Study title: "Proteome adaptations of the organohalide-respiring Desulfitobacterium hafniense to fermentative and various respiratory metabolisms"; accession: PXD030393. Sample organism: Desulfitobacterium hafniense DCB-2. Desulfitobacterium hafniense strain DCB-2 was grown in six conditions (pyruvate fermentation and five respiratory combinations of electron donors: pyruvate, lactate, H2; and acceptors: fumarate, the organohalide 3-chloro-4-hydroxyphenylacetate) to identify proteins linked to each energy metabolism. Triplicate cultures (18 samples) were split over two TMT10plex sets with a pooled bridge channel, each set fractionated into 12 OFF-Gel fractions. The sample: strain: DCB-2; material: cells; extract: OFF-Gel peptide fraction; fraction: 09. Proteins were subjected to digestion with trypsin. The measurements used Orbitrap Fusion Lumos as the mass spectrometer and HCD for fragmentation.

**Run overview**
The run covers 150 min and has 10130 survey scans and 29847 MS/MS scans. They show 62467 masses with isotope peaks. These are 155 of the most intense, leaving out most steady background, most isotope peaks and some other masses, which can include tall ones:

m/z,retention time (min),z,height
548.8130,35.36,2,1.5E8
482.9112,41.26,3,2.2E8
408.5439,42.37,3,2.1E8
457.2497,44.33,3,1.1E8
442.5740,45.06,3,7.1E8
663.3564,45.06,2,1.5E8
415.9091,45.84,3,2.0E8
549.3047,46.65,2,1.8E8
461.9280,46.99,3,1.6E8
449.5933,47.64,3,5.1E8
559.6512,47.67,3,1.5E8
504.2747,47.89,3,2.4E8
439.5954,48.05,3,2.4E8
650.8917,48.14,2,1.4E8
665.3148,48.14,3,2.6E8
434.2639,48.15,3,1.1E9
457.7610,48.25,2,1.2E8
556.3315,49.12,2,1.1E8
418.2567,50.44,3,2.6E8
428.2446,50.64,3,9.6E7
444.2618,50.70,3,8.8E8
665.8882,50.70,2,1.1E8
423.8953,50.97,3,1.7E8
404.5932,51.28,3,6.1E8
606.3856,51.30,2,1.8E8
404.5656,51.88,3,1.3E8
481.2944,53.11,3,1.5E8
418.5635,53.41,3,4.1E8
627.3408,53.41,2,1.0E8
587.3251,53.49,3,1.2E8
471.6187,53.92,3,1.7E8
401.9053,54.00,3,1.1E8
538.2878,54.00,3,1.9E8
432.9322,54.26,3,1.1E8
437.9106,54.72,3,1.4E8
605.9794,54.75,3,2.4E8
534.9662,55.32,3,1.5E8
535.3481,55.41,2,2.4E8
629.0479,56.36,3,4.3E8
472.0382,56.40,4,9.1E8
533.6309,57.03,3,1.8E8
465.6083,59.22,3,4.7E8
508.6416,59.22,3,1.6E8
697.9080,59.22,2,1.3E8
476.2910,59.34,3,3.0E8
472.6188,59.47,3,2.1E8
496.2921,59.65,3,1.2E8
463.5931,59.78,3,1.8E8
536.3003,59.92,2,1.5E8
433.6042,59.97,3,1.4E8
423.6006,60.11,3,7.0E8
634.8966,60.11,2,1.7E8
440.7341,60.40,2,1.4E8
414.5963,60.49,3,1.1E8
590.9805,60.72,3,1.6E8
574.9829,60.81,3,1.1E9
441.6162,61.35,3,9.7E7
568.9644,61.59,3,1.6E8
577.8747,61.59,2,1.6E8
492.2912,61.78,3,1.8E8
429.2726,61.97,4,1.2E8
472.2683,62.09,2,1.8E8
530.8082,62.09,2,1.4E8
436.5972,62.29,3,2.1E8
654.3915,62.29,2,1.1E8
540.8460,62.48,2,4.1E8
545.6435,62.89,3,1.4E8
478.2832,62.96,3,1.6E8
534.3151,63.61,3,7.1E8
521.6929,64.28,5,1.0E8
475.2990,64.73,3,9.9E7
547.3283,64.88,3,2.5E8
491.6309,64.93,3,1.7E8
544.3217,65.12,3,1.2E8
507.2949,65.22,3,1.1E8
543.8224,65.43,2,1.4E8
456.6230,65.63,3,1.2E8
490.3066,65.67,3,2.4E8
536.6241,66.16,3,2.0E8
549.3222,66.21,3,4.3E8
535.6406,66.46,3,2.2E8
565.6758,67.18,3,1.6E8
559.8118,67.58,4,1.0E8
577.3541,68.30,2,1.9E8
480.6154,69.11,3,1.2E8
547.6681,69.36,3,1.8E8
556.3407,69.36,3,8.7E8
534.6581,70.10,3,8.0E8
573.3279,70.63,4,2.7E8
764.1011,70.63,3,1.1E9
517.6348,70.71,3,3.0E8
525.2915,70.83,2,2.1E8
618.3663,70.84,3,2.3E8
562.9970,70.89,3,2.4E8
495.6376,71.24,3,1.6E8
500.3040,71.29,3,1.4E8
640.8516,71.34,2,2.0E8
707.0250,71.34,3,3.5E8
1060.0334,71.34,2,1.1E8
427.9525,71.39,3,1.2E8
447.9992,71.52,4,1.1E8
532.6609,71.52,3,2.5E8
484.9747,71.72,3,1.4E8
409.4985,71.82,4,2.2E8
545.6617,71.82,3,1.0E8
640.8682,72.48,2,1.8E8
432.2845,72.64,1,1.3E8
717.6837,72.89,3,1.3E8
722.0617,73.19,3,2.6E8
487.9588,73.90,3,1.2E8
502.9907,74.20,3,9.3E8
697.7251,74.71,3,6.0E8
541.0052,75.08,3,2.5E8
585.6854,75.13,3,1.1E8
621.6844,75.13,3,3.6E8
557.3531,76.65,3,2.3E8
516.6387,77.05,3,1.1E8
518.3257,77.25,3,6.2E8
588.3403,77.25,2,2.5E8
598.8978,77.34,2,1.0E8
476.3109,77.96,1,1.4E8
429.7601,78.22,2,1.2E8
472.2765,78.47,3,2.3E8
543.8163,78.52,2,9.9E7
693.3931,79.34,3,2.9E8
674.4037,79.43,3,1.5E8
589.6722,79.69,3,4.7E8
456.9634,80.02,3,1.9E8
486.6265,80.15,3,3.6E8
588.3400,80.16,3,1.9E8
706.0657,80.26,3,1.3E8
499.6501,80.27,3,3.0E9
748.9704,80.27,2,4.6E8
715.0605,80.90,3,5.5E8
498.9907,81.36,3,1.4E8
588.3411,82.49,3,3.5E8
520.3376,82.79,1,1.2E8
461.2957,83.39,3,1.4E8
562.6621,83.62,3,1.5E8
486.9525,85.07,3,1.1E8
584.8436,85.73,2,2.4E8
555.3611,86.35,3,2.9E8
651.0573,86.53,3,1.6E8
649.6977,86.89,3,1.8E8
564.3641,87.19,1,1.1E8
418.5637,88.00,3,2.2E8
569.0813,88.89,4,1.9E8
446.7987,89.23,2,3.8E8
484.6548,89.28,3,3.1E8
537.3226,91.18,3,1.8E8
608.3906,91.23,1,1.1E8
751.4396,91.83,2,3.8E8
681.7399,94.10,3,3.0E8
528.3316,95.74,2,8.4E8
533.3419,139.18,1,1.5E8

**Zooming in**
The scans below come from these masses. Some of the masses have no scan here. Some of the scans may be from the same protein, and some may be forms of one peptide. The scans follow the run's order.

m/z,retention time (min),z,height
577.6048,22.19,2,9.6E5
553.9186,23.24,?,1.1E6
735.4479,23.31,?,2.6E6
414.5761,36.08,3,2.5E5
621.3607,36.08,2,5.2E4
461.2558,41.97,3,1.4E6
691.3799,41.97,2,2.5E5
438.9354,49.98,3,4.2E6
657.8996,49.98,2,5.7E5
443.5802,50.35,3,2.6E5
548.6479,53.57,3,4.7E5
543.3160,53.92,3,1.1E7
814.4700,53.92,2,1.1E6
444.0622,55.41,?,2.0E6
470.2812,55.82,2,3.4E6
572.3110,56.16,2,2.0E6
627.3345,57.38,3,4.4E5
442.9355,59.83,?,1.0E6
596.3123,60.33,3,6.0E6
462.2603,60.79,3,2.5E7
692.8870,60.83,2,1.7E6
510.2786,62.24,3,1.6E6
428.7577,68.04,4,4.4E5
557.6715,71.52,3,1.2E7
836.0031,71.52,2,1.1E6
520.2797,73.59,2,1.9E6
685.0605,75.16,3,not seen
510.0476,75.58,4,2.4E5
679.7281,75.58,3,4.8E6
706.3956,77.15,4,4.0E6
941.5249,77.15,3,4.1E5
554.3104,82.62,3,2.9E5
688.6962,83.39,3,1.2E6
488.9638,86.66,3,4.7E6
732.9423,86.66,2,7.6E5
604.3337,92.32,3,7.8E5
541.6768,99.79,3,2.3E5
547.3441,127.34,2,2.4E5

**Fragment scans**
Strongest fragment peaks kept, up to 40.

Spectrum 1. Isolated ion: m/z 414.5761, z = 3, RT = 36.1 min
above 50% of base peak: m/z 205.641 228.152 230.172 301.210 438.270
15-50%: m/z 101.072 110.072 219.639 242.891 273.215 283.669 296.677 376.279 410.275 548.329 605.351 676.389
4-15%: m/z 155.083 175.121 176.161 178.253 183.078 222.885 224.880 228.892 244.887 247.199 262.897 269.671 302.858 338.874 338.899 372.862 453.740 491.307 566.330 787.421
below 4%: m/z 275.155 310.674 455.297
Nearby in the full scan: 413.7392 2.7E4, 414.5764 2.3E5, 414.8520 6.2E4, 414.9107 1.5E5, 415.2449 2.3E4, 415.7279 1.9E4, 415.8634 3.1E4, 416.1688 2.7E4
Identified fragments: 438.27 -> b2, 301.21 -> b1, 230.17 -> whole tag, 376.28 -> y1, 605.35 -> y4, 110.07 -> imm H, 101.07 -> imm Q, 410.28 -> a2, 273.22 -> a1, 283.67 -> b3++, 219.64 -> b2++, 676.39 -> y5, 548.33 -> y3, 491.31 -> y2, 566.33 -> b3, 787.42 -> y6-NH3, 275.16 -> b3-NH3++, 310.67 -> b4-NH3++
Best candidate: [+229.1629]-AHQAGGDK[+229.1629]
Match confidence: 99%
Protein: Ferredoxin (Dhaf_2795, B8FXA0)

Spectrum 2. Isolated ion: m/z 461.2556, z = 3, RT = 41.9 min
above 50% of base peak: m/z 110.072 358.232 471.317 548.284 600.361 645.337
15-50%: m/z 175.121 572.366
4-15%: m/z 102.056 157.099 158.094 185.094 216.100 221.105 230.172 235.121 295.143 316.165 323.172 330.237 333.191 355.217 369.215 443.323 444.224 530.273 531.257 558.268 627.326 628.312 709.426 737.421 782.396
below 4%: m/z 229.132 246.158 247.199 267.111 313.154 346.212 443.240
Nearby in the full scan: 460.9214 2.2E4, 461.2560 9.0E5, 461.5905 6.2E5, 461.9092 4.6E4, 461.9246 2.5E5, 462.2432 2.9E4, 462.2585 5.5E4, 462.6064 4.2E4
Identified fragments: 600.36 -> b3, 110.07 -> imm H, 645.34 -> y6, 548.28 -> y5, 358.23 -> b1, 471.32 -> b2, 572.37 -> a3, 175.12 -> y1, 230.17 -> whole tag, 709.43 -> a4, 330.24 -> a1, 737.42 -> b4, 443.32 -> a2, 323.17 -> y6++, 333.19 -> y3, 157.10 -> PS-CO internal, 627.33 -> y6-H2O, 158.09 -> y1-NH3, 369.22 -> b4++, 316.17 -> y3-NH3, 295.14 -> PSQ-H2O internal, 216.10 -> SQ internal, 185.09 -> PS internal, 444.22 -> y4-NH3, 531.26 -> y5-NH3, 628.31 -> y6-NH3, 530.27 -> y5-H2O, 102.06 -> imm E, 235.12 -> HP internal, 782.40 -> y7, 313.15 -> PSQ internal, 246.16 -> y2, 267.11 -> EH internal, 443.24 -> y4-H2O, 229.13 -> y2-NH3
Best candidate: [+229.1629]-QLEHPSQSAR
Match confidence: 99%
Protein: Ferredoxin (Dhaf_2795, B8FXA0)

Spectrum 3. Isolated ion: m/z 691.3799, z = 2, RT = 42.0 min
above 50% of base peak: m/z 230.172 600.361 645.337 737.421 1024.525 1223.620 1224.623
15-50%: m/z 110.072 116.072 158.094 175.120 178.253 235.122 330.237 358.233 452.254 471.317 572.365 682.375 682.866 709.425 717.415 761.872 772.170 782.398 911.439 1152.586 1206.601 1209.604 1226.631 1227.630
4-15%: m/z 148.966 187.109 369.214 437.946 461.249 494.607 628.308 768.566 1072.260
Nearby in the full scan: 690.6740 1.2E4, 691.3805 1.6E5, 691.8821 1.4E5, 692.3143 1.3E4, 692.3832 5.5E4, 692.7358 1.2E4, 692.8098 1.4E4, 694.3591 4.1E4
Same neutral mass as scan 2, at another charge and at about the same time. Recurring here: scan 2's b1, b2, b3, b4, y1, y6 and y7.
Identified fragments: 600.36 -> b3, 645.34 -> y6, 230.17 -> whole tag, 737.42 -> b4, 1024.53 -> y9, 358.23 -> b1, 782.40 -> y7, 175.12 -> y1, 709.43 -> a4, 330.24 -> a1, 911.44 -> y8, 682.87 -> precursor-NH3++, 235.12 -> HP internal, 682.38 -> precursor-H2O++, 471.32 -> b2, 452.25 -> b6-H2O++, 158.09 -> y1-NH3, 110.07 -> imm H, 572.37 -> a3, 628.31 -> y6-NH3, 461.25 -> y4
Best candidate: [+229.1629]-QLEHPSQSAR
Match confidence: 99%
Protein: Ferredoxin (Dhaf_2795, B8FXA0)

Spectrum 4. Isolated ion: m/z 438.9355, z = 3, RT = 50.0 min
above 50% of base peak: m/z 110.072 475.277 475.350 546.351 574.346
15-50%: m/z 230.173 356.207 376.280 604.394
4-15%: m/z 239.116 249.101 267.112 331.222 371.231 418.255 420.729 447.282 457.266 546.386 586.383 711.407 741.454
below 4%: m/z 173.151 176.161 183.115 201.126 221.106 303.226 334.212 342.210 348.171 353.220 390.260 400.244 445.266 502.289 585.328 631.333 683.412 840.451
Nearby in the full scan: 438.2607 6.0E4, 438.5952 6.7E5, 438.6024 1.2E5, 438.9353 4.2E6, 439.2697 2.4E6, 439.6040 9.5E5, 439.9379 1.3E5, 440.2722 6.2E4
Identified fragments: 110.07 -> imm H, 574.35 -> b4, 475.28 -> b3, 546.35 -> a4, 475.35 -> y2, 604.39 -> y3, 376.28 -> y1, 230.17 -> whole tag, 356.21 -> b5++, 418.26 -> b2, 586.38 -> y3-H2O, 447.28 -> a3, 267.11 -> HE internal, 371.23 -> y4++, 420.73 -> b6++, 331.22 -> b1, 239.12 -> HE-CO internal, 741.45 -> y4, 457.27 -> b3-H2O, 249.10 -> HE-H2O internal, 711.41 -> b5, 303.23 -> a1, 390.26 -> a2, 683.41 -> a5, 840.45 -> b6, 400.24 -> b2-H2O
Best candidate: [+229.1629]-TSGVHEVK[+229.1629]
Match confidence: 99%
Protein: Putative sigma54 specific transcriptional regulator (Dhaf_1966, B8FR91)

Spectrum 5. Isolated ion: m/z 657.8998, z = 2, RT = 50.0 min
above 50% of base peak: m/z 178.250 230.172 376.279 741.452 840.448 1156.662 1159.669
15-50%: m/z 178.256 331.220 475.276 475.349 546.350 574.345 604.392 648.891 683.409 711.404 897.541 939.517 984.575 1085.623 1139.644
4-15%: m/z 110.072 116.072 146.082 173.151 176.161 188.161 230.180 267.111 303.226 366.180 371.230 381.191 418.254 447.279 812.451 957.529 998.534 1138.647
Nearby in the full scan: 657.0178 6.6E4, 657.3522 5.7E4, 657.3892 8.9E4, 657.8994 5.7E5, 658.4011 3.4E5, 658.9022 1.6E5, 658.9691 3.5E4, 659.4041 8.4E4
Same neutral mass as scan 4, at another charge and at about the same time. Recurring here: that scan's b4, b5, b6, y1, y2, y3, y4 and y4++.
Identified fragments: 230.17 -> whole tag, 840.45 -> b6, 741.45 -> y4, 376.28 -> y1, 475.35 -> y2, 574.35 -> b4, 475.28 -> b3, 604.39 -> y3, 711.40 -> b5, 546.35 -> a4, 648.89 -> precursor-H2O++, 939.52 -> b7, 984.58 -> y7, 683.41 -> a5, 331.22 -> b1, 897.54 -> y6, 110.07 -> imm H, 303.23 -> a1, 371.23 -> y4++, 418.25 -> b2, 267.11 -> HE internal, 812.45 -> a6, 381.19 -> SGVH internal, 366.18 -> VHE internal, 447.28 -> a3
Best candidate: [+229.1629]-TSGVHEVK[+229.1629]
Match confidence: 99%
Protein: Putative sigma54 specific transcriptional regulator (Dhaf_1966, B8FR91)

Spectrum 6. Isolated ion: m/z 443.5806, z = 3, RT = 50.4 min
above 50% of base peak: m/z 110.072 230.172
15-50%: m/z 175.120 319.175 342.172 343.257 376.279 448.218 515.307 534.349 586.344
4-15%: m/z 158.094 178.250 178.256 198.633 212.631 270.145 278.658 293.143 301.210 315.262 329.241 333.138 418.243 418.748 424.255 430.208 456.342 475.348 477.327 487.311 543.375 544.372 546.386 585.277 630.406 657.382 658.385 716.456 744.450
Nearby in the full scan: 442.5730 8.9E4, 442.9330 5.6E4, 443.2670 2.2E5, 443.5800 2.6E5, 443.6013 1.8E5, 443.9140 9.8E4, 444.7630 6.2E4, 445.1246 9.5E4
Identified fragments: 110.07 -> imm H, 230.17 -> whole tag, 448.22 -> y4, 343.26 -> b1, 319.18 -> y3, 175.12 -> y1, 456.34 -> b2, 543.38 -> b3, 744.45 -> b5, 158.09 -> y1-NH3, 315.26 -> a1, 630.41 -> b4, 430.21 -> y4-H2O, 585.28 -> y5, 293.14 -> y5++, 716.46 -> a5
Best candidate: [+229.1629]-ILSSNHEGSR
Match confidence: 99%
Protein: PAS modulated sigma54 specific transcriptional regulator, Fis family (Dhaf_2373, B8FTG8)

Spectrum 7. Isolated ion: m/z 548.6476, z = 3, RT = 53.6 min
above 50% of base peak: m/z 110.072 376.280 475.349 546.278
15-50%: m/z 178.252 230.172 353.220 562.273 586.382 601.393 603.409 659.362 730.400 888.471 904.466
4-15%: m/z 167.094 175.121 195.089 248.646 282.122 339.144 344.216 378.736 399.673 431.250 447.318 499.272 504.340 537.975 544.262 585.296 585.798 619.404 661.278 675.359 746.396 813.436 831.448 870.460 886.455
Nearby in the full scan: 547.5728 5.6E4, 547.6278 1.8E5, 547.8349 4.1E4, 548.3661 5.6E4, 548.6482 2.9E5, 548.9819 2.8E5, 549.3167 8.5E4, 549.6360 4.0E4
Identified fragments: 110.07 -> imm H, 376.28 -> y1, 475.35 -> y2, 546.28 -> b3, 230.17 -> whole tag, 659.36 -> b4, 586.38 -> y3-NH3, 888.47 -> b7, 603.41 -> y3, 730.40 -> b5, 831.45 -> b6, 282.12 -> H[+15.9949]Q internal, 585.80 -> b9++ M+1, 585.30 -> b9++, 378.74 -> y4++, 870.46 -> b7-H2O, 431.25 -> b2, 813.44 -> b6-H2O, 344.22 -> b1, 339.14 -> GH[+15.9949]Q internal
Best candidate: [+229.1629]-NSDIATGH[+15.9949]QVK[+229.1629]
Match confidence: 75%
Protein: Prepilin-type N-terminal cleavage/methylation domain-containing protein (Dhaf_3525, B8FQ82), if the peptide is right

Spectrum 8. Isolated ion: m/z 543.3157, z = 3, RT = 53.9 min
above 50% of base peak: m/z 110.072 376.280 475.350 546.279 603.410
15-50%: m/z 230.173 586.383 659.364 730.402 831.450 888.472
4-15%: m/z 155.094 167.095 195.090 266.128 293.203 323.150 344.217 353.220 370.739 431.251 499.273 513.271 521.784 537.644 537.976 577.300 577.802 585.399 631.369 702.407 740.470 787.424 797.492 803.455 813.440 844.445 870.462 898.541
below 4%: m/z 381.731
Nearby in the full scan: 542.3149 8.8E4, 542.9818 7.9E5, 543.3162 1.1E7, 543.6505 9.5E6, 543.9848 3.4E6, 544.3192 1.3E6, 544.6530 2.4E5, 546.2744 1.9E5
Identified fragments: 546.28 -> b3, 475.35 -> y2, 110.07 -> imm H, 603.41 -> y3, 376.28 -> y1, 888.47 -> b7, 659.36 -> b4, 730.40 -> b5, 586.38 -> y3-NH3, 230.17 -> whole tag, 831.45 -> b6, 870.46 -> b7-H2O, 167.10 -> GH-CO internal, 370.74 -> y4++, 195.09 -> GH internal, 577.80 -> b9++ M+1, 537.98 -> precursor-NH3+++ M+1, 797.49 -> y5, 577.30 -> b9++, 585.40 -> y3-H2O, 266.13 -> HQ internal, 813.44 -> b6-H2O, 740.47 -> y4, 344.22 -> b1, 513.27 -> b8++, 537.64 -> precursor-NH3+++, 431.25 -> b2, 631.37 -> a4, 898.54 -> y6, 803.46 -> a6, 323.15 -> GHQ internal, 702.41 -> a5
Best candidate: [+229.1629]-NSDIATGHQVK[+229.1629]
Match confidence: 99%
Protein: Prepilin-type N-terminal cleavage/methylation domain-containing protein (Dhaf_3525, B8FQ82)

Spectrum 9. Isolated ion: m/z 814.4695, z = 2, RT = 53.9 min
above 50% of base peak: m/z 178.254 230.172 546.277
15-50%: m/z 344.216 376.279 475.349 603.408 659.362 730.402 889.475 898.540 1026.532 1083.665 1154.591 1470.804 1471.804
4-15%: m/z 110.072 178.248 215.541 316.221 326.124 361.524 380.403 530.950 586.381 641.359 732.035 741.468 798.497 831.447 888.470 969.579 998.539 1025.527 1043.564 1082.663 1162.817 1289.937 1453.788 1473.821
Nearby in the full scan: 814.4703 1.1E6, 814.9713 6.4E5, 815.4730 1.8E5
Same neutral mass as scan 8, at another charge and at about the same time. Recurring here: scan 8's b4, b5, b6, b7, y1, y2, y3 and y6.
Identified fragments: 546.28 -> b3, 230.17 -> whole tag, 376.28 -> y1, 659.36 -> b4, 603.41 -> y3, 475.35 -> y2, 344.22 -> b1, 730.40 -> b5, 1083.67 -> y8 M+1, 898.54 -> y6, 1082.66 -> y8, 969.58 -> y7, 888.47 -> b7, 110.07 -> imm H, 316.22 -> a1, 1025.53 -> b8, 586.38 -> y3-NH3, 831.45 -> b6
Best candidate: [+229.1629]-NSDIATGHQVK[+229.1629]
Match confidence: 99%
Protein: Prepilin-type N-terminal cleavage/methylation domain-containing protein (Dhaf_3525, B8FQ82)

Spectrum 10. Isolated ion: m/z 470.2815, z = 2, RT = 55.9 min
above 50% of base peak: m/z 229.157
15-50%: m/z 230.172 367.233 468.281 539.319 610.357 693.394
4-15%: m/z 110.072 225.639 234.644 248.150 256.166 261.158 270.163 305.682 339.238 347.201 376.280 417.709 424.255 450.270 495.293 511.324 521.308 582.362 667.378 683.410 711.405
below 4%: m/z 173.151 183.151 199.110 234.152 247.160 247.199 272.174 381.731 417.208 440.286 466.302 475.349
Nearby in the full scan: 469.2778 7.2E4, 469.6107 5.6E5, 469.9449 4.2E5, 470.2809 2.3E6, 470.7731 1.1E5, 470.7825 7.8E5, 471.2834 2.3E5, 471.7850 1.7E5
Identified fragments: 229.16 -> y2, 610.36 -> b4, 539.32 -> b3, 367.23 -> b1, 230.17 -> whole tag, 468.28 -> b2, 693.39 -> b5-H2O, 711.41 -> b5, 582.36 -> a4, 683.41 -> a5, 521.31 -> b3-H2O, 110.07 -> imm H, 339.24 -> a1, 347.20 -> b5-H2O++, 511.32 -> a3, 450.27 -> b2-H2O, 305.68 -> b4++, 440.29 -> a2, 199.11 -> TP internal
Best candidate: [+229.1629]-HTAATPL
Match confidence: 95%
Protein: Thioesterase superfamily protein (Dhaf_3066, B8G028)

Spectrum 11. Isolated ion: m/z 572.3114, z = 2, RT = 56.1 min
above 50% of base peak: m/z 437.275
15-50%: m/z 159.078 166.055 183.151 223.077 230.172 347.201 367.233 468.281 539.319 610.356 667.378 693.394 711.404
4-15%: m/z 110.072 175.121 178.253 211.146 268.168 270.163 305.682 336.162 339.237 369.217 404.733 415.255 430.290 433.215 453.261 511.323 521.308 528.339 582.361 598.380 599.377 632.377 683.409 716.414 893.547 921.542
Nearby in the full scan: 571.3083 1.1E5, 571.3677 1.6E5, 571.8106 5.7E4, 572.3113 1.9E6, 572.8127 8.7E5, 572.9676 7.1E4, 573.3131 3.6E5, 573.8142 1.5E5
Relative to scan 10, the neutral mass is about 204.06 Da heavier. The peaks in common include scan 10's b1, b2, b3, b4, b4++ and b5. Moved by the same mass: scan 10's y2 to 433.22 (y4 here).
Identified fragments: 610.36 -> b4, 159.08 -> y2-CH4SO, 223.08 -> y2, 711.40 -> b5, 693.39 -> b5-H2O, 539.32 -> b3, 166.06 -> y1, 183.15 -> PL-CO internal, 230.17 -> whole tag, 367.23 -> b1, 347.20 -> b5-H2O++, 468.28 -> b2, 433.22 -> y4, 110.07 -> imm H, 211.15 -> PL internal, 683.41 -> a5, 268.17 -> PLG internal, 305.68 -> b4++, 893.55 -> a7, 582.36 -> a4, 921.54 -> b7, 339.24 -> a1, 521.31 -> b3-H2O, 336.16 -> y3, 369.22 -> y4-CH4SO, 511.32 -> a3, 404.73 -> b6++
Best candidate: [+229.1629]-HTAATPLGM[+15.9949]
Match confidence: 99%
Protein: Thioesterase superfamily protein (Dhaf_3066, B8G028)

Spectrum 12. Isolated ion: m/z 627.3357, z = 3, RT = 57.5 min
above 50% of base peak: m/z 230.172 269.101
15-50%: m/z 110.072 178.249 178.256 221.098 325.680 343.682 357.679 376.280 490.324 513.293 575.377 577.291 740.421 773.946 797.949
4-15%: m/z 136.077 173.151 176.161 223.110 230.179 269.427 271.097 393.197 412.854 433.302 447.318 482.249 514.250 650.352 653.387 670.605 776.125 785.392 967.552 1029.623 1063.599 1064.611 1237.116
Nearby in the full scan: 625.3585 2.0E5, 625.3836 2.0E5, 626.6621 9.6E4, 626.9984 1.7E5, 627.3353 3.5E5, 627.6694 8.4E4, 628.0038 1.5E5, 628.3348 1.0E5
Identified fragments: 230.17 -> whole tag, 110.07 -> imm H, 357.68 -> b4++, 490.32 -> y3, 740.42 -> y5, 513.29 -> b3-CH4SO, 577.29 -> b3, 376.28 -> y1, 653.39 -> y4, 967.55 -> y8, 433.30 -> y2, 785.39 -> b5, 393.20 -> b5++, 650.35 -> b4-CH4SO, 136.08 -> imm Y, 514.25 -> b8++
Best candidate: [+229.1629]-M[+15.9949]AEHAQGGLSYGGK[+229.1629]
Match confidence: 99%
Protein: DegV family protein (Dhaf_0606, B8FV26)

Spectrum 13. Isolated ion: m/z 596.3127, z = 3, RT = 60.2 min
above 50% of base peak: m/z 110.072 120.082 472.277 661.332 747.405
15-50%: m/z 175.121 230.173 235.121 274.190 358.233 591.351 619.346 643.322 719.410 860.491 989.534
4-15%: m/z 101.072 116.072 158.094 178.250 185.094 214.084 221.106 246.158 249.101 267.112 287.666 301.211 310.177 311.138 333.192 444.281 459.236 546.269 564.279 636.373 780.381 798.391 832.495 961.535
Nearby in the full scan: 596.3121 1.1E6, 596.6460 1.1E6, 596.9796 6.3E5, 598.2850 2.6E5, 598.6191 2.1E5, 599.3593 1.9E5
Identified fragments: no assignments
Best candidate: none found

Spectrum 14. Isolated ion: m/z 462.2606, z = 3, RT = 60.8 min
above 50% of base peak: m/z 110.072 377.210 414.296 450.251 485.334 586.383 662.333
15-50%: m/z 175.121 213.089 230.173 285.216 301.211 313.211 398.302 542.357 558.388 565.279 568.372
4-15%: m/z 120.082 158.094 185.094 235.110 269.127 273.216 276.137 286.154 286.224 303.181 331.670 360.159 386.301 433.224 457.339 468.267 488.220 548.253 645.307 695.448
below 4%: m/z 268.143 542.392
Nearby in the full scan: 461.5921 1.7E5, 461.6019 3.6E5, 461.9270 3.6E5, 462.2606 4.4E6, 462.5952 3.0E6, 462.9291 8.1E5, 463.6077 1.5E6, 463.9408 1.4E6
Identified fragments: 110.07 -> imm H, 485.33 -> b3, 662.33 -> y5, 450.25 -> y3, 586.38 -> b4, 414.30 -> b2, 565.28 -> y4, 301.21 -> b1, 230.17 -> whole tag, 568.37 -> b4-H2O, 175.12 -> y1, 213.09 -> PD internal, 558.39 -> a4, 386.30 -> a2, 273.22 -> a1, 331.67 -> y5++, 286.15 -> y2-NH3, 645.31 -> y5-NH3, 457.34 -> a3, 360.16 -> PDF internal, 185.09 -> PD-CO internal, 276.14 -> FQ internal, 120.08 -> imm F, 433.22 -> y3-NH3, 303.18 -> y2, 548.25 -> y4-NH3, 468.27 -> b7++, 158.09 -> y1-NH3, 488.22 -> PDFQ internal
Best candidate: [+229.1629]-AIATHPDFQR
Match confidence: 99%
Protein: GCN5-related N-acetyltransferase (Dhaf_2383, B8FTH8)

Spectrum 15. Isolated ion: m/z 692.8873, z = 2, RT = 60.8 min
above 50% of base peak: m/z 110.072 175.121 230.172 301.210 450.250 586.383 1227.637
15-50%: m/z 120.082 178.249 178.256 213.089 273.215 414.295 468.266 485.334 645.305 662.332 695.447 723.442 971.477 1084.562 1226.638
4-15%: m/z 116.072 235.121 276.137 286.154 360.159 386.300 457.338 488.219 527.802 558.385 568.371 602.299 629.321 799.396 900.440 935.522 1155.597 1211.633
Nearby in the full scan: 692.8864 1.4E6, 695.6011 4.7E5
Same neutral mass as scan 14, in a different charge state and at about the same time. Recurring here: that scan's b1, b2, b3, b4, b7++, y1, y3 and y5.
Identified fragments: 450.25 -> y3, 230.17 -> whole tag, 586.38 -> b4, 301.21 -> b1, 110.07 -> imm H, 175.12 -> y1, 485.33 -> b3, 414.30 -> b2, 273.22 -> a1, 662.33 -> y5, 971.48 -> y8, 213.09 -> PD internal, 723.44 -> b5, 1084.56 -> y9, 695.45 -> a5, 468.27 -> b7++, 120.08 -> imm F, 645.31 -> y5-NH3, 386.30 -> a2, 935.52 -> b7, 558.39 -> a4, 568.37 -> b4-H2O, 488.22 -> PDFQ internal, 900.44 -> y7, 457.34 -> a3, 286.15 -> y2-NH3, 799.40 -> y6, 235.12 -> HP internal, 360.16 -> PDF internal, 276.14 -> FQ internal
Best candidate: [+229.1629]-AIATHPDFQR
Match confidence: 99%
Protein: GCN5-related N-acetyltransferase (Dhaf_2383, B8FTH8)

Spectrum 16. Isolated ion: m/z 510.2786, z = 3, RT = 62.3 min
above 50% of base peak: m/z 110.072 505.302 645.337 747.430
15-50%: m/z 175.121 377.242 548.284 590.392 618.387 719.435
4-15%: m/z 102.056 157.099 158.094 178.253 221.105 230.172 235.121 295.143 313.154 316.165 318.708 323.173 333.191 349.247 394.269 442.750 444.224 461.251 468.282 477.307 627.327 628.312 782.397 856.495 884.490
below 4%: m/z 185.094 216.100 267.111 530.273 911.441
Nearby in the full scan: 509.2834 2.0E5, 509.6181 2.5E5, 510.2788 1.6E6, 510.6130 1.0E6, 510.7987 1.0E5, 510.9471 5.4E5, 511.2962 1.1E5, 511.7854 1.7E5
Against scan 3, the neutral mass is about 147.07 Da heavier. Recurring here: that scan's y1, y4, y6, y7 and y8. Shifted by that mass: scan 3's b1 to 505.30 (b2 here), b2 to 618.39 (b3 here), b3 to 747.43 (b4 here), b4 to 884.49 (b5 here).
Identified fragments: 645.34 -> y6, 110.07 -> imm H, 747.43 -> b4, 505.30 -> b2, 548.28 -> y5, 618.39 -> b3, 719.44 -> a4, 377.24 -> b1, 175.12 -> y1, 590.39 -> a3, 230.17 -> whole tag, 461.25 -> y4, 323.17 -> y6++, 782.40 -> y7, 627.33 -> y6-H2O, 884.49 -> b5, 477.31 -> a2, 442.75 -> b5++, 856.50 -> a5, 628.31 -> y6-NH3, 333.19 -> y3, 295.14 -> PSQ-H2O internal, 349.25 -> a1, 158.09 -> y1-NH3, 157.10 -> PS-CO internal, 102.06 -> imm E, 316.17 -> y3-NH3, 235.12 -> HP internal, 313.15 -> PSQ internal, 444.22 -> y4-NH3, 911.44 -> y8, 216.10 -> SQ internal, 267.11 -> EH internal, 530.27 -> y5-H2O, 185.09 -> PS internal
Best candidate: [+229.1629]-FQLEHPSQSAR
Match confidence: 99%
Protein: Ferredoxin (Dhaf_2795, B8FXA0)

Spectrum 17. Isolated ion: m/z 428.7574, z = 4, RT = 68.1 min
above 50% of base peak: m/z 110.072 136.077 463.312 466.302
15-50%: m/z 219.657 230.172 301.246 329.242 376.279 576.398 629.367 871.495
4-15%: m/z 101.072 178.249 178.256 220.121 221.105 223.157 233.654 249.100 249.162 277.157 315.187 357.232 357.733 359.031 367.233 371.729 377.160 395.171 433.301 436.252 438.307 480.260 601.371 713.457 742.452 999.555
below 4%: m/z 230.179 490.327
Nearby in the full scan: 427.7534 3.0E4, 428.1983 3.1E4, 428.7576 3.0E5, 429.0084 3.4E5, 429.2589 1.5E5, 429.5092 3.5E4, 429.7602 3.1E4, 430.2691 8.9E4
Identified fragments: 110.07 -> imm H, 463.31 -> y2, 136.08 -> imm Y, 466.30 -> b2, 230.17 -> whole tag, 329.24 -> b1, 576.40 -> y3, 629.37 -> b3, 376.28 -> y1, 301.25 -> a1, 871.50 -> b5, 315.19 -> b3++, 438.31 -> a2, 999.56 -> b6, 233.65 -> b2++, 742.45 -> b4, 436.25 -> b5++, 371.73 -> b4++, 223.16 -> y2-H2O++, 249.16 -> YL-CO internal, 713.46 -> y4, 395.17 -> EQH internal, 601.37 -> a3, 357.23 -> y4++, 277.16 -> YL internal, 101.07 -> imm Q, 377.16 -> EQH-H2O internal
Best candidate: [+229.1629]-VHYLEQHISK[+229.1629]
Match confidence: 99%
Protein: Restriction modification system DNA specificity domain protein (Dhaf_3953, B8FSH8)

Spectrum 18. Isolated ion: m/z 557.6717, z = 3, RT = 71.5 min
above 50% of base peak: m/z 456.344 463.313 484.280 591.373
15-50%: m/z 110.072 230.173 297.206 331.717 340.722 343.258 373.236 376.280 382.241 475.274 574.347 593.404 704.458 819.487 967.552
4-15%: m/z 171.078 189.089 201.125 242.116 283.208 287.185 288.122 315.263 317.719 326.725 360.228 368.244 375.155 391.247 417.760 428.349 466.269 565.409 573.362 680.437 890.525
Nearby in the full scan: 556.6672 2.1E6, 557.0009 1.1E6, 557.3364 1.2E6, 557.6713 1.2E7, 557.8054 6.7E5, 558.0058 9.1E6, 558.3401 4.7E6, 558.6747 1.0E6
Identified fragments: 456.34 -> b2, 463.31 -> y2, 484.28 -> b7++, 591.37 -> y3, 297.21 -> b3++, 110.07 -> imm H, 593.40 -> b3, 382.24 -> b5-H2O++, 230.17 -> whole tag, 343.26 -> b1, 376.28 -> y1, 340.72 -> b4++, 574.35 -> y3-NH3, 331.72 -> b4-H2O++, 704.46 -> y4, 819.49 -> y5, 475.27 -> b7-H2O++, 967.55 -> b7, 565.41 -> a3, 315.26 -> a1, 417.76 -> b6-H2O++, 890.53 -> y6, 171.08 -> ST-H2O internal, 391.25 -> b5++, 680.44 -> b4, 573.36 -> y3-H2O, 428.35 -> a2, 287.19 -> y3-H2O++, 288.12 -> TAD internal, 375.16 -> STAD internal, 189.09 -> ST internal
Best candidate: [+229.1629]-ILHSTADLQSK[+229.1629]
Match confidence: 99%
Protein: Arsenite methyltransferase (Dhaf_3113, B8G075)

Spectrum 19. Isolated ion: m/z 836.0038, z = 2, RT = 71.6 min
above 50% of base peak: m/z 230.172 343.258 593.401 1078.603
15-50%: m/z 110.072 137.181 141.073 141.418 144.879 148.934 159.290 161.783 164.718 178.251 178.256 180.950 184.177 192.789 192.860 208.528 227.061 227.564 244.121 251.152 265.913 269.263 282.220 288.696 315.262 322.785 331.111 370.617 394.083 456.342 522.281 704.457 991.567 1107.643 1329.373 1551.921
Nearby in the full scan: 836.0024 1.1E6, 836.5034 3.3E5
Same neutral mass as scan 18, in a different charge state and at about the same time. Shared peaks include scan 18's b1, b2, b3 and y4.
Identified fragments: 230.17 -> whole tag, 343.26 -> b1, 1078.60 -> y8, 593.40 -> b3, 704.46 -> y4, 110.07 -> imm H, 456.34 -> b2, 991.57 -> y7, 315.26 -> a1
Best candidate: [+229.1629]-ILHSTADLQSK[+229.1629]
Match confidence: 99%
Protein: Arsenite methyltransferase (Dhaf_3113, B8G075)

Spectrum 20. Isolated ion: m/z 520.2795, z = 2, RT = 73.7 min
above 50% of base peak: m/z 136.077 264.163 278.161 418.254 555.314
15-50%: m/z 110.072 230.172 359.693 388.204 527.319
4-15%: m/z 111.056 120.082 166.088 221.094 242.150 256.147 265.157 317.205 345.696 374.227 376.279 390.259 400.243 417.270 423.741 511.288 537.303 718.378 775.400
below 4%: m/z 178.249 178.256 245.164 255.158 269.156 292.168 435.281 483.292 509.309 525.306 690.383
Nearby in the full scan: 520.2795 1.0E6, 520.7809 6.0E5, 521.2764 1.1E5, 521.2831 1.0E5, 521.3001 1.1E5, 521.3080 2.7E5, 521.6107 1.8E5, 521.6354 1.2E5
Identified fragments: 555.31 -> b3, 136.08 -> imm Y, 418.25 -> b2, 388.20 -> b5++, 110.07 -> imm H, 527.32 -> a3, 230.17 -> whole tag, 359.69 -> b4++, 317.21 -> b1, 221.09 -> YG internal, 775.40 -> b5, 166.09 -> y1, 390.26 -> a2, 400.24 -> b2-H2O, 120.08 -> imm F, 537.30 -> b3-H2O, 718.38 -> b4, 265.16 -> y2, 690.38 -> a4
Best candidate: [+229.1629]-STHYGVF
Match confidence: 99%
Protein: Arsenite methyltransferase (Dhaf_3113, B8G075)

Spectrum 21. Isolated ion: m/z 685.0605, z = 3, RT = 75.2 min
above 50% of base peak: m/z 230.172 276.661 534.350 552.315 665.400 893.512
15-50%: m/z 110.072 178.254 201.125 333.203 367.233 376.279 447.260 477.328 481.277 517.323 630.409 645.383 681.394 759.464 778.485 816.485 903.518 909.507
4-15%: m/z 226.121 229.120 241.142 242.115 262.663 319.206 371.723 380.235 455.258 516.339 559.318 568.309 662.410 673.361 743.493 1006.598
Identified fragments: no assignments
Best candidate: unidentified

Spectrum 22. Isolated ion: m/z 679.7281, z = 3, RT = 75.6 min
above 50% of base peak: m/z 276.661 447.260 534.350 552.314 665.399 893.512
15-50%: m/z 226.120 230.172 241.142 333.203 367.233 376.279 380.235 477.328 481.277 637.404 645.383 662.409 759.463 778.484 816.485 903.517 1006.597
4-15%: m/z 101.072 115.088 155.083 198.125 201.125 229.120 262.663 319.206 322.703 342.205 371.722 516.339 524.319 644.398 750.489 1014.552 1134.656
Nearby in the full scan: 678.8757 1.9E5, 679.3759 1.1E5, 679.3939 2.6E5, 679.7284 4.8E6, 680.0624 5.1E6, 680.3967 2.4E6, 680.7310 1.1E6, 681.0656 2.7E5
Identified fragments: 534.35 -> y3, 893.51 -> b6, 665.40 -> b4, 552.31 -> b3, 276.66 -> b3++, 447.26 -> b6++, 759.46 -> y5, 376.28 -> y1, 903.52 -> y7, 230.17 -> whole tag, 481.28 -> b2, 645.38 -> y4-NH3, 816.49 -> y6, 778.48 -> b5, 477.33 -> y2, 662.41 -> y4, 367.23 -> b1, 333.20 -> b4++, 241.14 -> b2++, 1006.60 -> b7, 226.12 -> PQ internal, 380.24 -> y5++, 637.40 -> a4, 201.13 -> ID-CO internal, 524.32 -> a3, 371.72 -> y5-NH3++, 516.34 -> y3-H2O, 1134.66 -> b8, 229.12 -> ID internal, 101.07 -> imm Q, 155.08 -> GP internal, 1014.55 -> y8-NH3, 322.70 -> y4-H2O++, 644.40 -> y4-H2O, 342.21 -> LID internal, 750.49 -> a5, 198.13 -> PQ-CO internal
Best candidate: [+229.1629]-HNALIDLQSGPQGTK[+229.1629]
Match confidence: 99%
Protein: histidine kinase (Dhaf_1253, B8G195)

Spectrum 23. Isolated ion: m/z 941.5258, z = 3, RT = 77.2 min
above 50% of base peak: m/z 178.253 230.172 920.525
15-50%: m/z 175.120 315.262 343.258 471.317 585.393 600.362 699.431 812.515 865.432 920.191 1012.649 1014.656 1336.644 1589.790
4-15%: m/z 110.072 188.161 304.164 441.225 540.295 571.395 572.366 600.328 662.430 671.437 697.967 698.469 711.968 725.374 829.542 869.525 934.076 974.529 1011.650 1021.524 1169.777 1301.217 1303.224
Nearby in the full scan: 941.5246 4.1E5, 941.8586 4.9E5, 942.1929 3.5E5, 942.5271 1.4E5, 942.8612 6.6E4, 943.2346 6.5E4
Identified fragments: 230.17 -> whole tag, 600.36 -> b3, 1589.79 -> y17-CH4SO, 585.39 -> b6++, 699.43 -> b4, 471.32 -> b2, 812.52 -> b5, 343.26 -> b1, 175.12 -> y1, 920.19 -> precursor-CH4SO+++, 1336.64 -> y14-CH4SO, 315.26 -> a1, 865.43 -> y8-CH4SO, 1169.78 -> b6, 110.07 -> imm H, 441.23 -> y3, 1021.52 -> y10-CH4SO, 725.37 -> y6, 671.44 -> a4, 869.53 -> b13++, 304.16 -> y2, 711.97 -> b9++, 572.37 -> a3, 662.43 -> b8++, 540.30 -> y4
Best candidate: [+229.1629]-LQEVLK[+229.1629]PGVGSGNGVGM[+15.9949]ANVHER
Match confidence: 99%
Protein: histidine kinase (Dhaf_1339, B8G277)

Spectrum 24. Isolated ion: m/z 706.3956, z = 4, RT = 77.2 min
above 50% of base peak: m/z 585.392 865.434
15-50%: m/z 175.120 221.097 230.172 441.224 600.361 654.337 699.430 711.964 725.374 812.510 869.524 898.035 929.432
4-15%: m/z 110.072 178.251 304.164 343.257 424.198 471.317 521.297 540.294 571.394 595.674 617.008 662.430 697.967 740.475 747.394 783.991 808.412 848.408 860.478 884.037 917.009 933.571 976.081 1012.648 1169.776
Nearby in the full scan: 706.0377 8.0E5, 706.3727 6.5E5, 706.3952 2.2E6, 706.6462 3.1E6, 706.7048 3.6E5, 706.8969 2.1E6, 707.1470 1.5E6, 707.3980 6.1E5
The same neutral mass as scan 23, in a different charge state and at about the same time. The peaks in common include scan 23's b8++, b9++, b13++, y1, y2, y3, y4 and y6.
Identified fragments: 585.39 -> b6++, 865.43 -> y8-CH4SO, 898.04 -> b14++, 230.17 -> whole tag, 725.37 -> y6, 600.36 -> b3, 812.51 -> b5, 929.43 -> y8, 869.52 -> b13++, 699.43 -> b4, 654.34 -> y5, 441.22 -> y3, 175.12 -> y1, 711.96 -> b9++, 662.43 -> b8++, 540.29 -> y4, 343.26 -> b1, 808.41 -> y7-CH4SO, 1169.78 -> b6, 471.32 -> b2, 740.48 -> b10++, 304.16 -> y2, 110.07 -> imm H, 976.08 -> b16++, 783.99 -> b11++, 424.20 -> y3-NH3
Best candidate: [+229.1629]-LQEVLK[+229.1629]PGVGSGNGVGM[+15.9949]ANVHER
Match confidence: 99%
Protein: histidine kinase (Dhaf_1339, B8G277)

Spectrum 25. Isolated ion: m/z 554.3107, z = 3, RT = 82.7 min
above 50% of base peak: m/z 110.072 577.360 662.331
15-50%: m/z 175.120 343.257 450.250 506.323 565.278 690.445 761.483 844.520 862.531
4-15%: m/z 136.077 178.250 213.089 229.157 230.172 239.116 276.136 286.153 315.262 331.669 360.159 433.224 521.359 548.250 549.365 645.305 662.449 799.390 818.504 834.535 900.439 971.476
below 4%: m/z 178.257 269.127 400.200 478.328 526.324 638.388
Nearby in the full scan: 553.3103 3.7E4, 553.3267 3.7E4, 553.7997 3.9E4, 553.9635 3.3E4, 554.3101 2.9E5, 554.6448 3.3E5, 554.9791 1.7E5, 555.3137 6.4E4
Compared with scan 15, the neutral mass is about 276.15 Da heavier. Shared peaks include scan 15's y1, y3, y5, y6, y7 and y8. Shifted by that mass: scan 15's b1 to 577.36 (b3 here), b2 to 690.45 (b4 here), b3 to 761.48 (b5 here), b4 to 862.53 (b6 here).
Identified fragments: 662.33 -> y5, 110.07 -> imm H, 577.36 -> b3, 690.45 -> b4, 450.25 -> y3, 761.48 -> b5, 506.32 -> b2, 862.53 -> b6, 175.12 -> y1, 565.28 -> y4, 343.26 -> b1, 844.52 -> b6-H2O, 230.17 -> whole tag, 799.39 -> y6, 213.09 -> PD internal, 645.31 -> y5-NH3, 971.48 -> y8, 549.37 -> a3, 331.67 -> y5++, 662.45 -> a4, 360.16 -> PDF internal, 900.44 -> y7, 834.54 -> a6, 286.15 -> y2-NH3, 315.26 -> a1, 136.08 -> imm Y, 276.14 -> FQ internal, 239.12 -> TH internal, 433.22 -> y3-NH3, 548.25 -> y4-NH3, 478.33 -> a2, 400.20 -> y6++
Best candidate: [+229.1629]-LYAIATHPDFQR
Match confidence: 99%
Protein: GCN5-related N-acetyltransferase (Dhaf_2383, B8FTH8)

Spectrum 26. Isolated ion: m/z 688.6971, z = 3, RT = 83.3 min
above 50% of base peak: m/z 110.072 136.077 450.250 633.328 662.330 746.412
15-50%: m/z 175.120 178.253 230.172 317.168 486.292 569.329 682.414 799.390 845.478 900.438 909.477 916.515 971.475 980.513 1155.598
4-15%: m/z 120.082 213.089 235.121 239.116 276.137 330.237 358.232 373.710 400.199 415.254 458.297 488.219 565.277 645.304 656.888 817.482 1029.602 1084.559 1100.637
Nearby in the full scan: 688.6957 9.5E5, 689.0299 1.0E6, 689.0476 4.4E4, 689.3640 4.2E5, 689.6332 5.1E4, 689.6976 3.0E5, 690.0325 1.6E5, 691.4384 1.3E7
Against scan 25, this peptide measures about 403.16 Da heavier. The peaks in common include scan 25's y1, y3, y4, y5, y6, y6++, y7 and y8. Shifted by that mass: scan 25's b1 to 746.41 (b5 here), b2 to 909.48 (b6 here), b3 to 980.51 (b7 here).
Identified fragments: 662.33 -> y5, 136.08 -> imm Y, 633.33 -> b4, 110.07 -> imm H, 450.25 -> y3, 746.41 -> b5, 971.48 -> y8, 486.29 -> b3, 682.41 -> b5-CH4SO, 916.52 -> b7-CH4SO, 900.44 -> y7, 175.12 -> y1, 569.33 -> b4-CH4SO, 980.51 -> b7, 845.48 -> b6-CH4SO, 799.39 -> y6, 230.17 -> whole tag, 1155.60 -> y10, 909.48 -> b6, 1084.56 -> y9, 645.30 -> y5-NH3, 415.25 -> b2, 565.28 -> y4, 400.20 -> y6++, 213.09 -> PD internal, 358.23 -> b1, 330.24 -> a1, 120.08 -> imm F, 276.14 -> FQ internal, 458.30 -> a3, 1100.64 -> b9-CH4SO, 1029.60 -> b8-CH4SO, 235.12 -> HP internal, 239.12 -> TH internal, 488.22 -> PDFQ internal
Best candidate: [+229.1629]-QGAM[+15.9949]LYAIATHPDFQR
Match confidence: 99%
Protein: GCN5-related N-acetyltransferase (Dhaf_2383, B8FTH8)

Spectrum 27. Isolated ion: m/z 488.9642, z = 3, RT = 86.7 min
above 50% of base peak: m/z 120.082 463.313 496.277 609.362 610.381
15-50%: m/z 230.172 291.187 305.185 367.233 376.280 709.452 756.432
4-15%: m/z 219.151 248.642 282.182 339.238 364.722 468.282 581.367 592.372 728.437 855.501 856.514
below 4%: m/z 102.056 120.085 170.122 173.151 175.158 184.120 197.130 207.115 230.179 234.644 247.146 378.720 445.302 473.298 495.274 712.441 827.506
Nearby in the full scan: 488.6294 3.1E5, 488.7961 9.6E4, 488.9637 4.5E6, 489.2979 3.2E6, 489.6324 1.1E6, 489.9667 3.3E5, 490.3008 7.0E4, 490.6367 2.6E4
Identified fragments: 496.28 -> b2, 463.31 -> y2, 609.36 -> b3, 120.08 -> imm F, 610.38 -> y3, 756.43 -> b4, 367.23 -> b1, 376.28 -> y1, 230.17 -> whole tag, 709.45 -> y4, 305.19 -> b3++, 248.64 -> b2++, 219.15 -> FV-CO internal, 728.44 -> a4, 581.37 -> a3, 468.28 -> a2, 856.51 -> y5, 855.50 -> b5, 339.24 -> a1, 592.37 -> y3-H2O, 102.06 -> imm E, 378.72 -> b4++, 827.51 -> a5, 247.15 -> FV internal, 445.30 -> y2-H2O, 184.12 -> b1++
Best candidate: [+229.1629]-HEIFVFSK[+229.1629]
Match confidence: 99%
Protein: Glycosyl transferase family 2 (Dhaf_4188, B8FTV3)

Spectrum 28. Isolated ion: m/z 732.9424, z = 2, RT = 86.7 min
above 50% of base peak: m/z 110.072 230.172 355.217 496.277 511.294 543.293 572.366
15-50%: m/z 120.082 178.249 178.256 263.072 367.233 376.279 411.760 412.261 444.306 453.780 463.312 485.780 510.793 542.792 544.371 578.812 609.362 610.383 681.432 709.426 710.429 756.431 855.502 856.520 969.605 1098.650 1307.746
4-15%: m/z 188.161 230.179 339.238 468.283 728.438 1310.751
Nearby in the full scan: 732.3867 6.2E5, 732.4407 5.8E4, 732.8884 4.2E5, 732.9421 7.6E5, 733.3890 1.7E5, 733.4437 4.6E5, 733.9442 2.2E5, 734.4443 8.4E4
Same neutral mass as scan 27, at another charge and at about the same time. Shared peaks include that scan's b2, b3, b4, b5, y1, y2, y3 and y5.
Identified fragments: 230.17 -> whole tag, 496.28 -> b2, 110.07 -> imm H, 756.43 -> b4, 610.38 -> y3, 856.52 -> y5, 609.36 -> b3, 367.23 -> b1, 969.61 -> y6, 376.28 -> y1, 463.31 -> y2, 855.50 -> b5, 1098.65 -> y7, 120.08 -> imm F, 339.24 -> a1, 468.28 -> a2, 728.44 -> a4
Best candidate: [+229.1629]-HEIFVFSK[+229.1629]
Match confidence: 99%
Protein: Glycosyl transferase family 2 (Dhaf_4188, B8FTV3)

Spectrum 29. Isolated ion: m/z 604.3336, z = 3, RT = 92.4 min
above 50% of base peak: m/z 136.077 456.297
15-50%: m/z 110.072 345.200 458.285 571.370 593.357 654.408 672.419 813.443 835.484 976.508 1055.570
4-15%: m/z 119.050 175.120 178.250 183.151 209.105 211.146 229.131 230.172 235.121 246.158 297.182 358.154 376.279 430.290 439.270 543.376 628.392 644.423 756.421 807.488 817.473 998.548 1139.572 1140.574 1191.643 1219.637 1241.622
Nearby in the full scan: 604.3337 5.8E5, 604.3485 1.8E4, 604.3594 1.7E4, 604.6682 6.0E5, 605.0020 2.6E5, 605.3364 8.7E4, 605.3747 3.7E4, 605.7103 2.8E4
Identified fragments: 136.08 -> imm Y, 456.30 -> y4, 110.07 -> imm H, 672.42 -> b4, 571.37 -> b3, 458.29 -> b2, 813.44 -> y7, 654.41 -> b4-H2O, 835.48 -> b5, 1055.57 -> b7, 345.20 -> b1, 593.36 -> y5, 976.51 -> y8, 175.12 -> y1, 439.27 -> y4-NH3, 817.47 -> b5-H2O, 430.29 -> a2, 807.49 -> a5, 183.15 -> PL-CO internal, 998.55 -> b6, 229.13 -> y2-NH3, 297.18 -> y5++, 230.17 -> whole tag, 211.15 -> PL internal, 1140.57 -> y9 M+1, 543.38 -> a3, 1139.57 -> y9, 756.42 -> y6, 358.15 -> GYH internal, 246.16 -> y2, 644.42 -> a4, 235.12 -> HP internal
Best candidate: [+229.1629]-DLLTYYGYHPLAR
Match confidence: 99%
Protein: Ferredoxin (Dhaf_2795, B8FXA0)

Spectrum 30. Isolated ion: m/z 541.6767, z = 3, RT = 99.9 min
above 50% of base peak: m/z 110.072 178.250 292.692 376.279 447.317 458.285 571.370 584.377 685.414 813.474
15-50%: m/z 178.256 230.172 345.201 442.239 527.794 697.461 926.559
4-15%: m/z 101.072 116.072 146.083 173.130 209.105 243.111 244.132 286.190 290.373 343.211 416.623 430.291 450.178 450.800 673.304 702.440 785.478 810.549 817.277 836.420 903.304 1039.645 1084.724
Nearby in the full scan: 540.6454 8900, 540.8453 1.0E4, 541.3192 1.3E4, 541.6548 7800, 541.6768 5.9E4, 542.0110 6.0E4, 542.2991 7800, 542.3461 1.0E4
Identified fragments: 447.32 -> y2, 813.47 -> b5, 584.38 -> y3, 110.07 -> imm H, 685.41 -> b4, 458.29 -> b2, 376.28 -> y1, 292.69 -> y3++, 571.37 -> b3, 926.56 -> b6, 697.46 -> y4, 230.17 -> whole tag, 345.20 -> b1, 1039.65 -> b7, 430.29 -> a2, 785.48 -> a5, 209.11 -> HA internal, 810.55 -> y5, 101.07 -> imm Q, 243.11 -> NQ internal
Best candidate: [+229.1629]-DIINQLIHAK[+229.1629]
Match confidence: 99%
Protein: Putative sigma54 specific transcriptional regulator (Dhaf_1966, B8FR91)

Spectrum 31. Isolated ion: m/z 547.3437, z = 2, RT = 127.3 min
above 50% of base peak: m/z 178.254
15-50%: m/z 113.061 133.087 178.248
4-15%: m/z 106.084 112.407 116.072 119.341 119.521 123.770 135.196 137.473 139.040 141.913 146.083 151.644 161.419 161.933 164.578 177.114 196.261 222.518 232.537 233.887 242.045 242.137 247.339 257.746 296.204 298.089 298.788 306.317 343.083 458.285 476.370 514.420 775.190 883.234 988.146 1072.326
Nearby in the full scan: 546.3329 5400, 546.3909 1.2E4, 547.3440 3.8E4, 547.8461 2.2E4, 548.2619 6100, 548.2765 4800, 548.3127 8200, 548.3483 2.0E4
Identified fragments: no assignments
Best candidate: no confident match

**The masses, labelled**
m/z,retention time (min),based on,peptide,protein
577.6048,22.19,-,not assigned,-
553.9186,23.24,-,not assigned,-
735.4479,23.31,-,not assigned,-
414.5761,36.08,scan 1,[+229.1629]-AHQAGGDK[+229.1629],Ferredoxin (B8FXA0)
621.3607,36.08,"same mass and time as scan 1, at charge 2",[+229.1629]-AHQAGGDK[+229.1629],Ferredoxin (B8FXA0)
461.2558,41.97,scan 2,[+229.1629]-QLEHPSQSAR,Ferredoxin (B8FXA0)
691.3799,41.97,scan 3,[+229.1629]-QLEHPSQSAR,Ferredoxin (B8FXA0)
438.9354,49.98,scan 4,[+229.1629]-TSGVHEVK[+229.1629],Putative sigma54 specific transcriptional regulator (B8FR91)
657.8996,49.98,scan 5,[+229.1629]-TSGVHEVK[+229.1629],Putative sigma54 specific transcriptional regulator (B8FR91)
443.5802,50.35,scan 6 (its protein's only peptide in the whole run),[+229.1629]-ILSSNHEGSR,"PAS modulated sigma54 specific transcriptional regulator, Fis family (B8FTG8) (rests on one peptide)"
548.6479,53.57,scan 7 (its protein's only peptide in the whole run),[+229.1629]-NSDIATGH[+15.9949]QVK[+229.1629] (uncertain),"Prepilin-type N-terminal cleavage/methylation domain-containing protein (B8FQ82), if the peptide is right (rests on one peptide)"
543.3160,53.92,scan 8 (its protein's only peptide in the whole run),[+229.1629]-NSDIATGHQVK[+229.1629],Prepilin-type N-terminal cleavage/methylation domain-containing protein (B8FQ82) (rests on one peptide)
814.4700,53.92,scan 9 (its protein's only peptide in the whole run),[+229.1629]-NSDIATGHQVK[+229.1629],Prepilin-type N-terminal cleavage/methylation domain-containing protein (B8FQ82) (rests on one peptide)
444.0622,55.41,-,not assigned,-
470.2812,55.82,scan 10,[+229.1629]-HTAATPL,Thioesterase superfamily protein (B8G028)
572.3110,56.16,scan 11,[+229.1629]-HTAATPLGM[+15.9949],Thioesterase superfamily protein (B8G028)
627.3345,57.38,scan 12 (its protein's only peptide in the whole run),[+229.1629]-M[+15.9949]AEHAQGGLSYGGK[+229.1629],DegV family protein (B8FV26) (rests on one peptide)
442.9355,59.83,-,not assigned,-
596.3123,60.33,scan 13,not assigned,-
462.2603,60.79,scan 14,[+229.1629]-AIATHPDFQR,GCN5-related N-acetyltransferase (B8FTH8)
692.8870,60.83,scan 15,[+229.1629]-AIATHPDFQR,GCN5-related N-acetyltransferase (B8FTH8)
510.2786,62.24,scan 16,[+229.1629]-FQLEHPSQSAR,Ferredoxin (B8FXA0)
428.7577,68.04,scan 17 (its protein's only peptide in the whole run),[+229.1629]-VHYLEQHISK[+229.1629],Restriction modification system DNA specificity domain protein (B8FSH8) (rests on one peptide)
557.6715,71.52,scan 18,[+229.1629]-ILHSTADLQSK[+229.1629],Arsenite methyltransferase (B8G075)
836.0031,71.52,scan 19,[+229.1629]-ILHSTADLQSK[+229.1629],Arsenite methyltransferase (B8G075)
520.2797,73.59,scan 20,[+229.1629]-STHYGVF,Arsenite methyltransferase (B8G075)
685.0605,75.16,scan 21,not assigned,-
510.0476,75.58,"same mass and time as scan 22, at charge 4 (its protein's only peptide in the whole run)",[+229.1629]-HNALIDLQSGPQGTK[+229.1629],histidine kinase (B8G195) (rests on one peptide)
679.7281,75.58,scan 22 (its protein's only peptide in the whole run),[+229.1629]-HNALIDLQSGPQGTK[+229.1629],histidine kinase (B8G195) (rests on one peptide)
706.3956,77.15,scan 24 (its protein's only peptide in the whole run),[+229.1629]-LQEVLK[+229.1629]PGVGSGNGVGM[+15.9949]ANVHER,histidine kinase (B8G277) (rests on one peptide)
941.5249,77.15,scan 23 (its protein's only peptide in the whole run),[+229.1629]-LQEVLK[+229.1629]PGVGSGNGVGM[+15.9949]ANVHER,histidine kinase (B8G277) (rests on one peptide)
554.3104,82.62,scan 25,[+229.1629]-LYAIATHPDFQR,GCN5-related N-acetyltransferase (B8FTH8)
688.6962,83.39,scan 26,[+229.1629]-QGAM[+15.9949]LYAIATHPDFQR,GCN5-related N-acetyltransferase (B8FTH8)
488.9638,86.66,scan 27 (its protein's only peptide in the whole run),[+229.1629]-HEIFVFSK[+229.1629],Glycosyl transferase family 2 (B8FTV3) (rests on one peptide)
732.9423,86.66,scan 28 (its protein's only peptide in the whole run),[+229.1629]-HEIFVFSK[+229.1629],Glycosyl transferase family 2 (B8FTV3) (rests on one peptide)
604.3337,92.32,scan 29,[+229.1629]-DLLTYYGYHPLAR,Ferredoxin (B8FXA0)
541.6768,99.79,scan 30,[+229.1629]-DIINQLIHAK[+229.1629],Putative sigma54 specific transcriptional regulator (B8FR91)
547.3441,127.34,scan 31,not assigned,-

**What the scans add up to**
- Scans 1, 2, 3, 16 and 29: 4 peptides of Ferredoxin (Dhaf_2795, B8FXA0). These scans cover residues 116-128, 470-480 and 495-502 of its 638 residues.
- Scans 4, 5 and 30: 2 peptides of Putative sigma54 specific transcriptional regulator (Dhaf_1966, B8FR91). These scans cover residues 15-24 and 557-564 of its 628 residues.
- Scans 10 and 11: 2 peptides of Thioesterase superfamily protein (Dhaf_3066, B8G028). These scans cover residues 67-75 of its 131 residues.
- Scans 14, 15, 25 and 26: 3 peptides of GCN5-related N-acetyltransferase (Dhaf_2383, B8FTH8). These scans cover residues 74-89 of its 302 residues.
- Scans 18, 19 and 20: 2 peptides of Arsenite methyltransferase (Dhaf_3113, B8G075). These scans cover residues 15-25 and 324-330 of its 350 residues.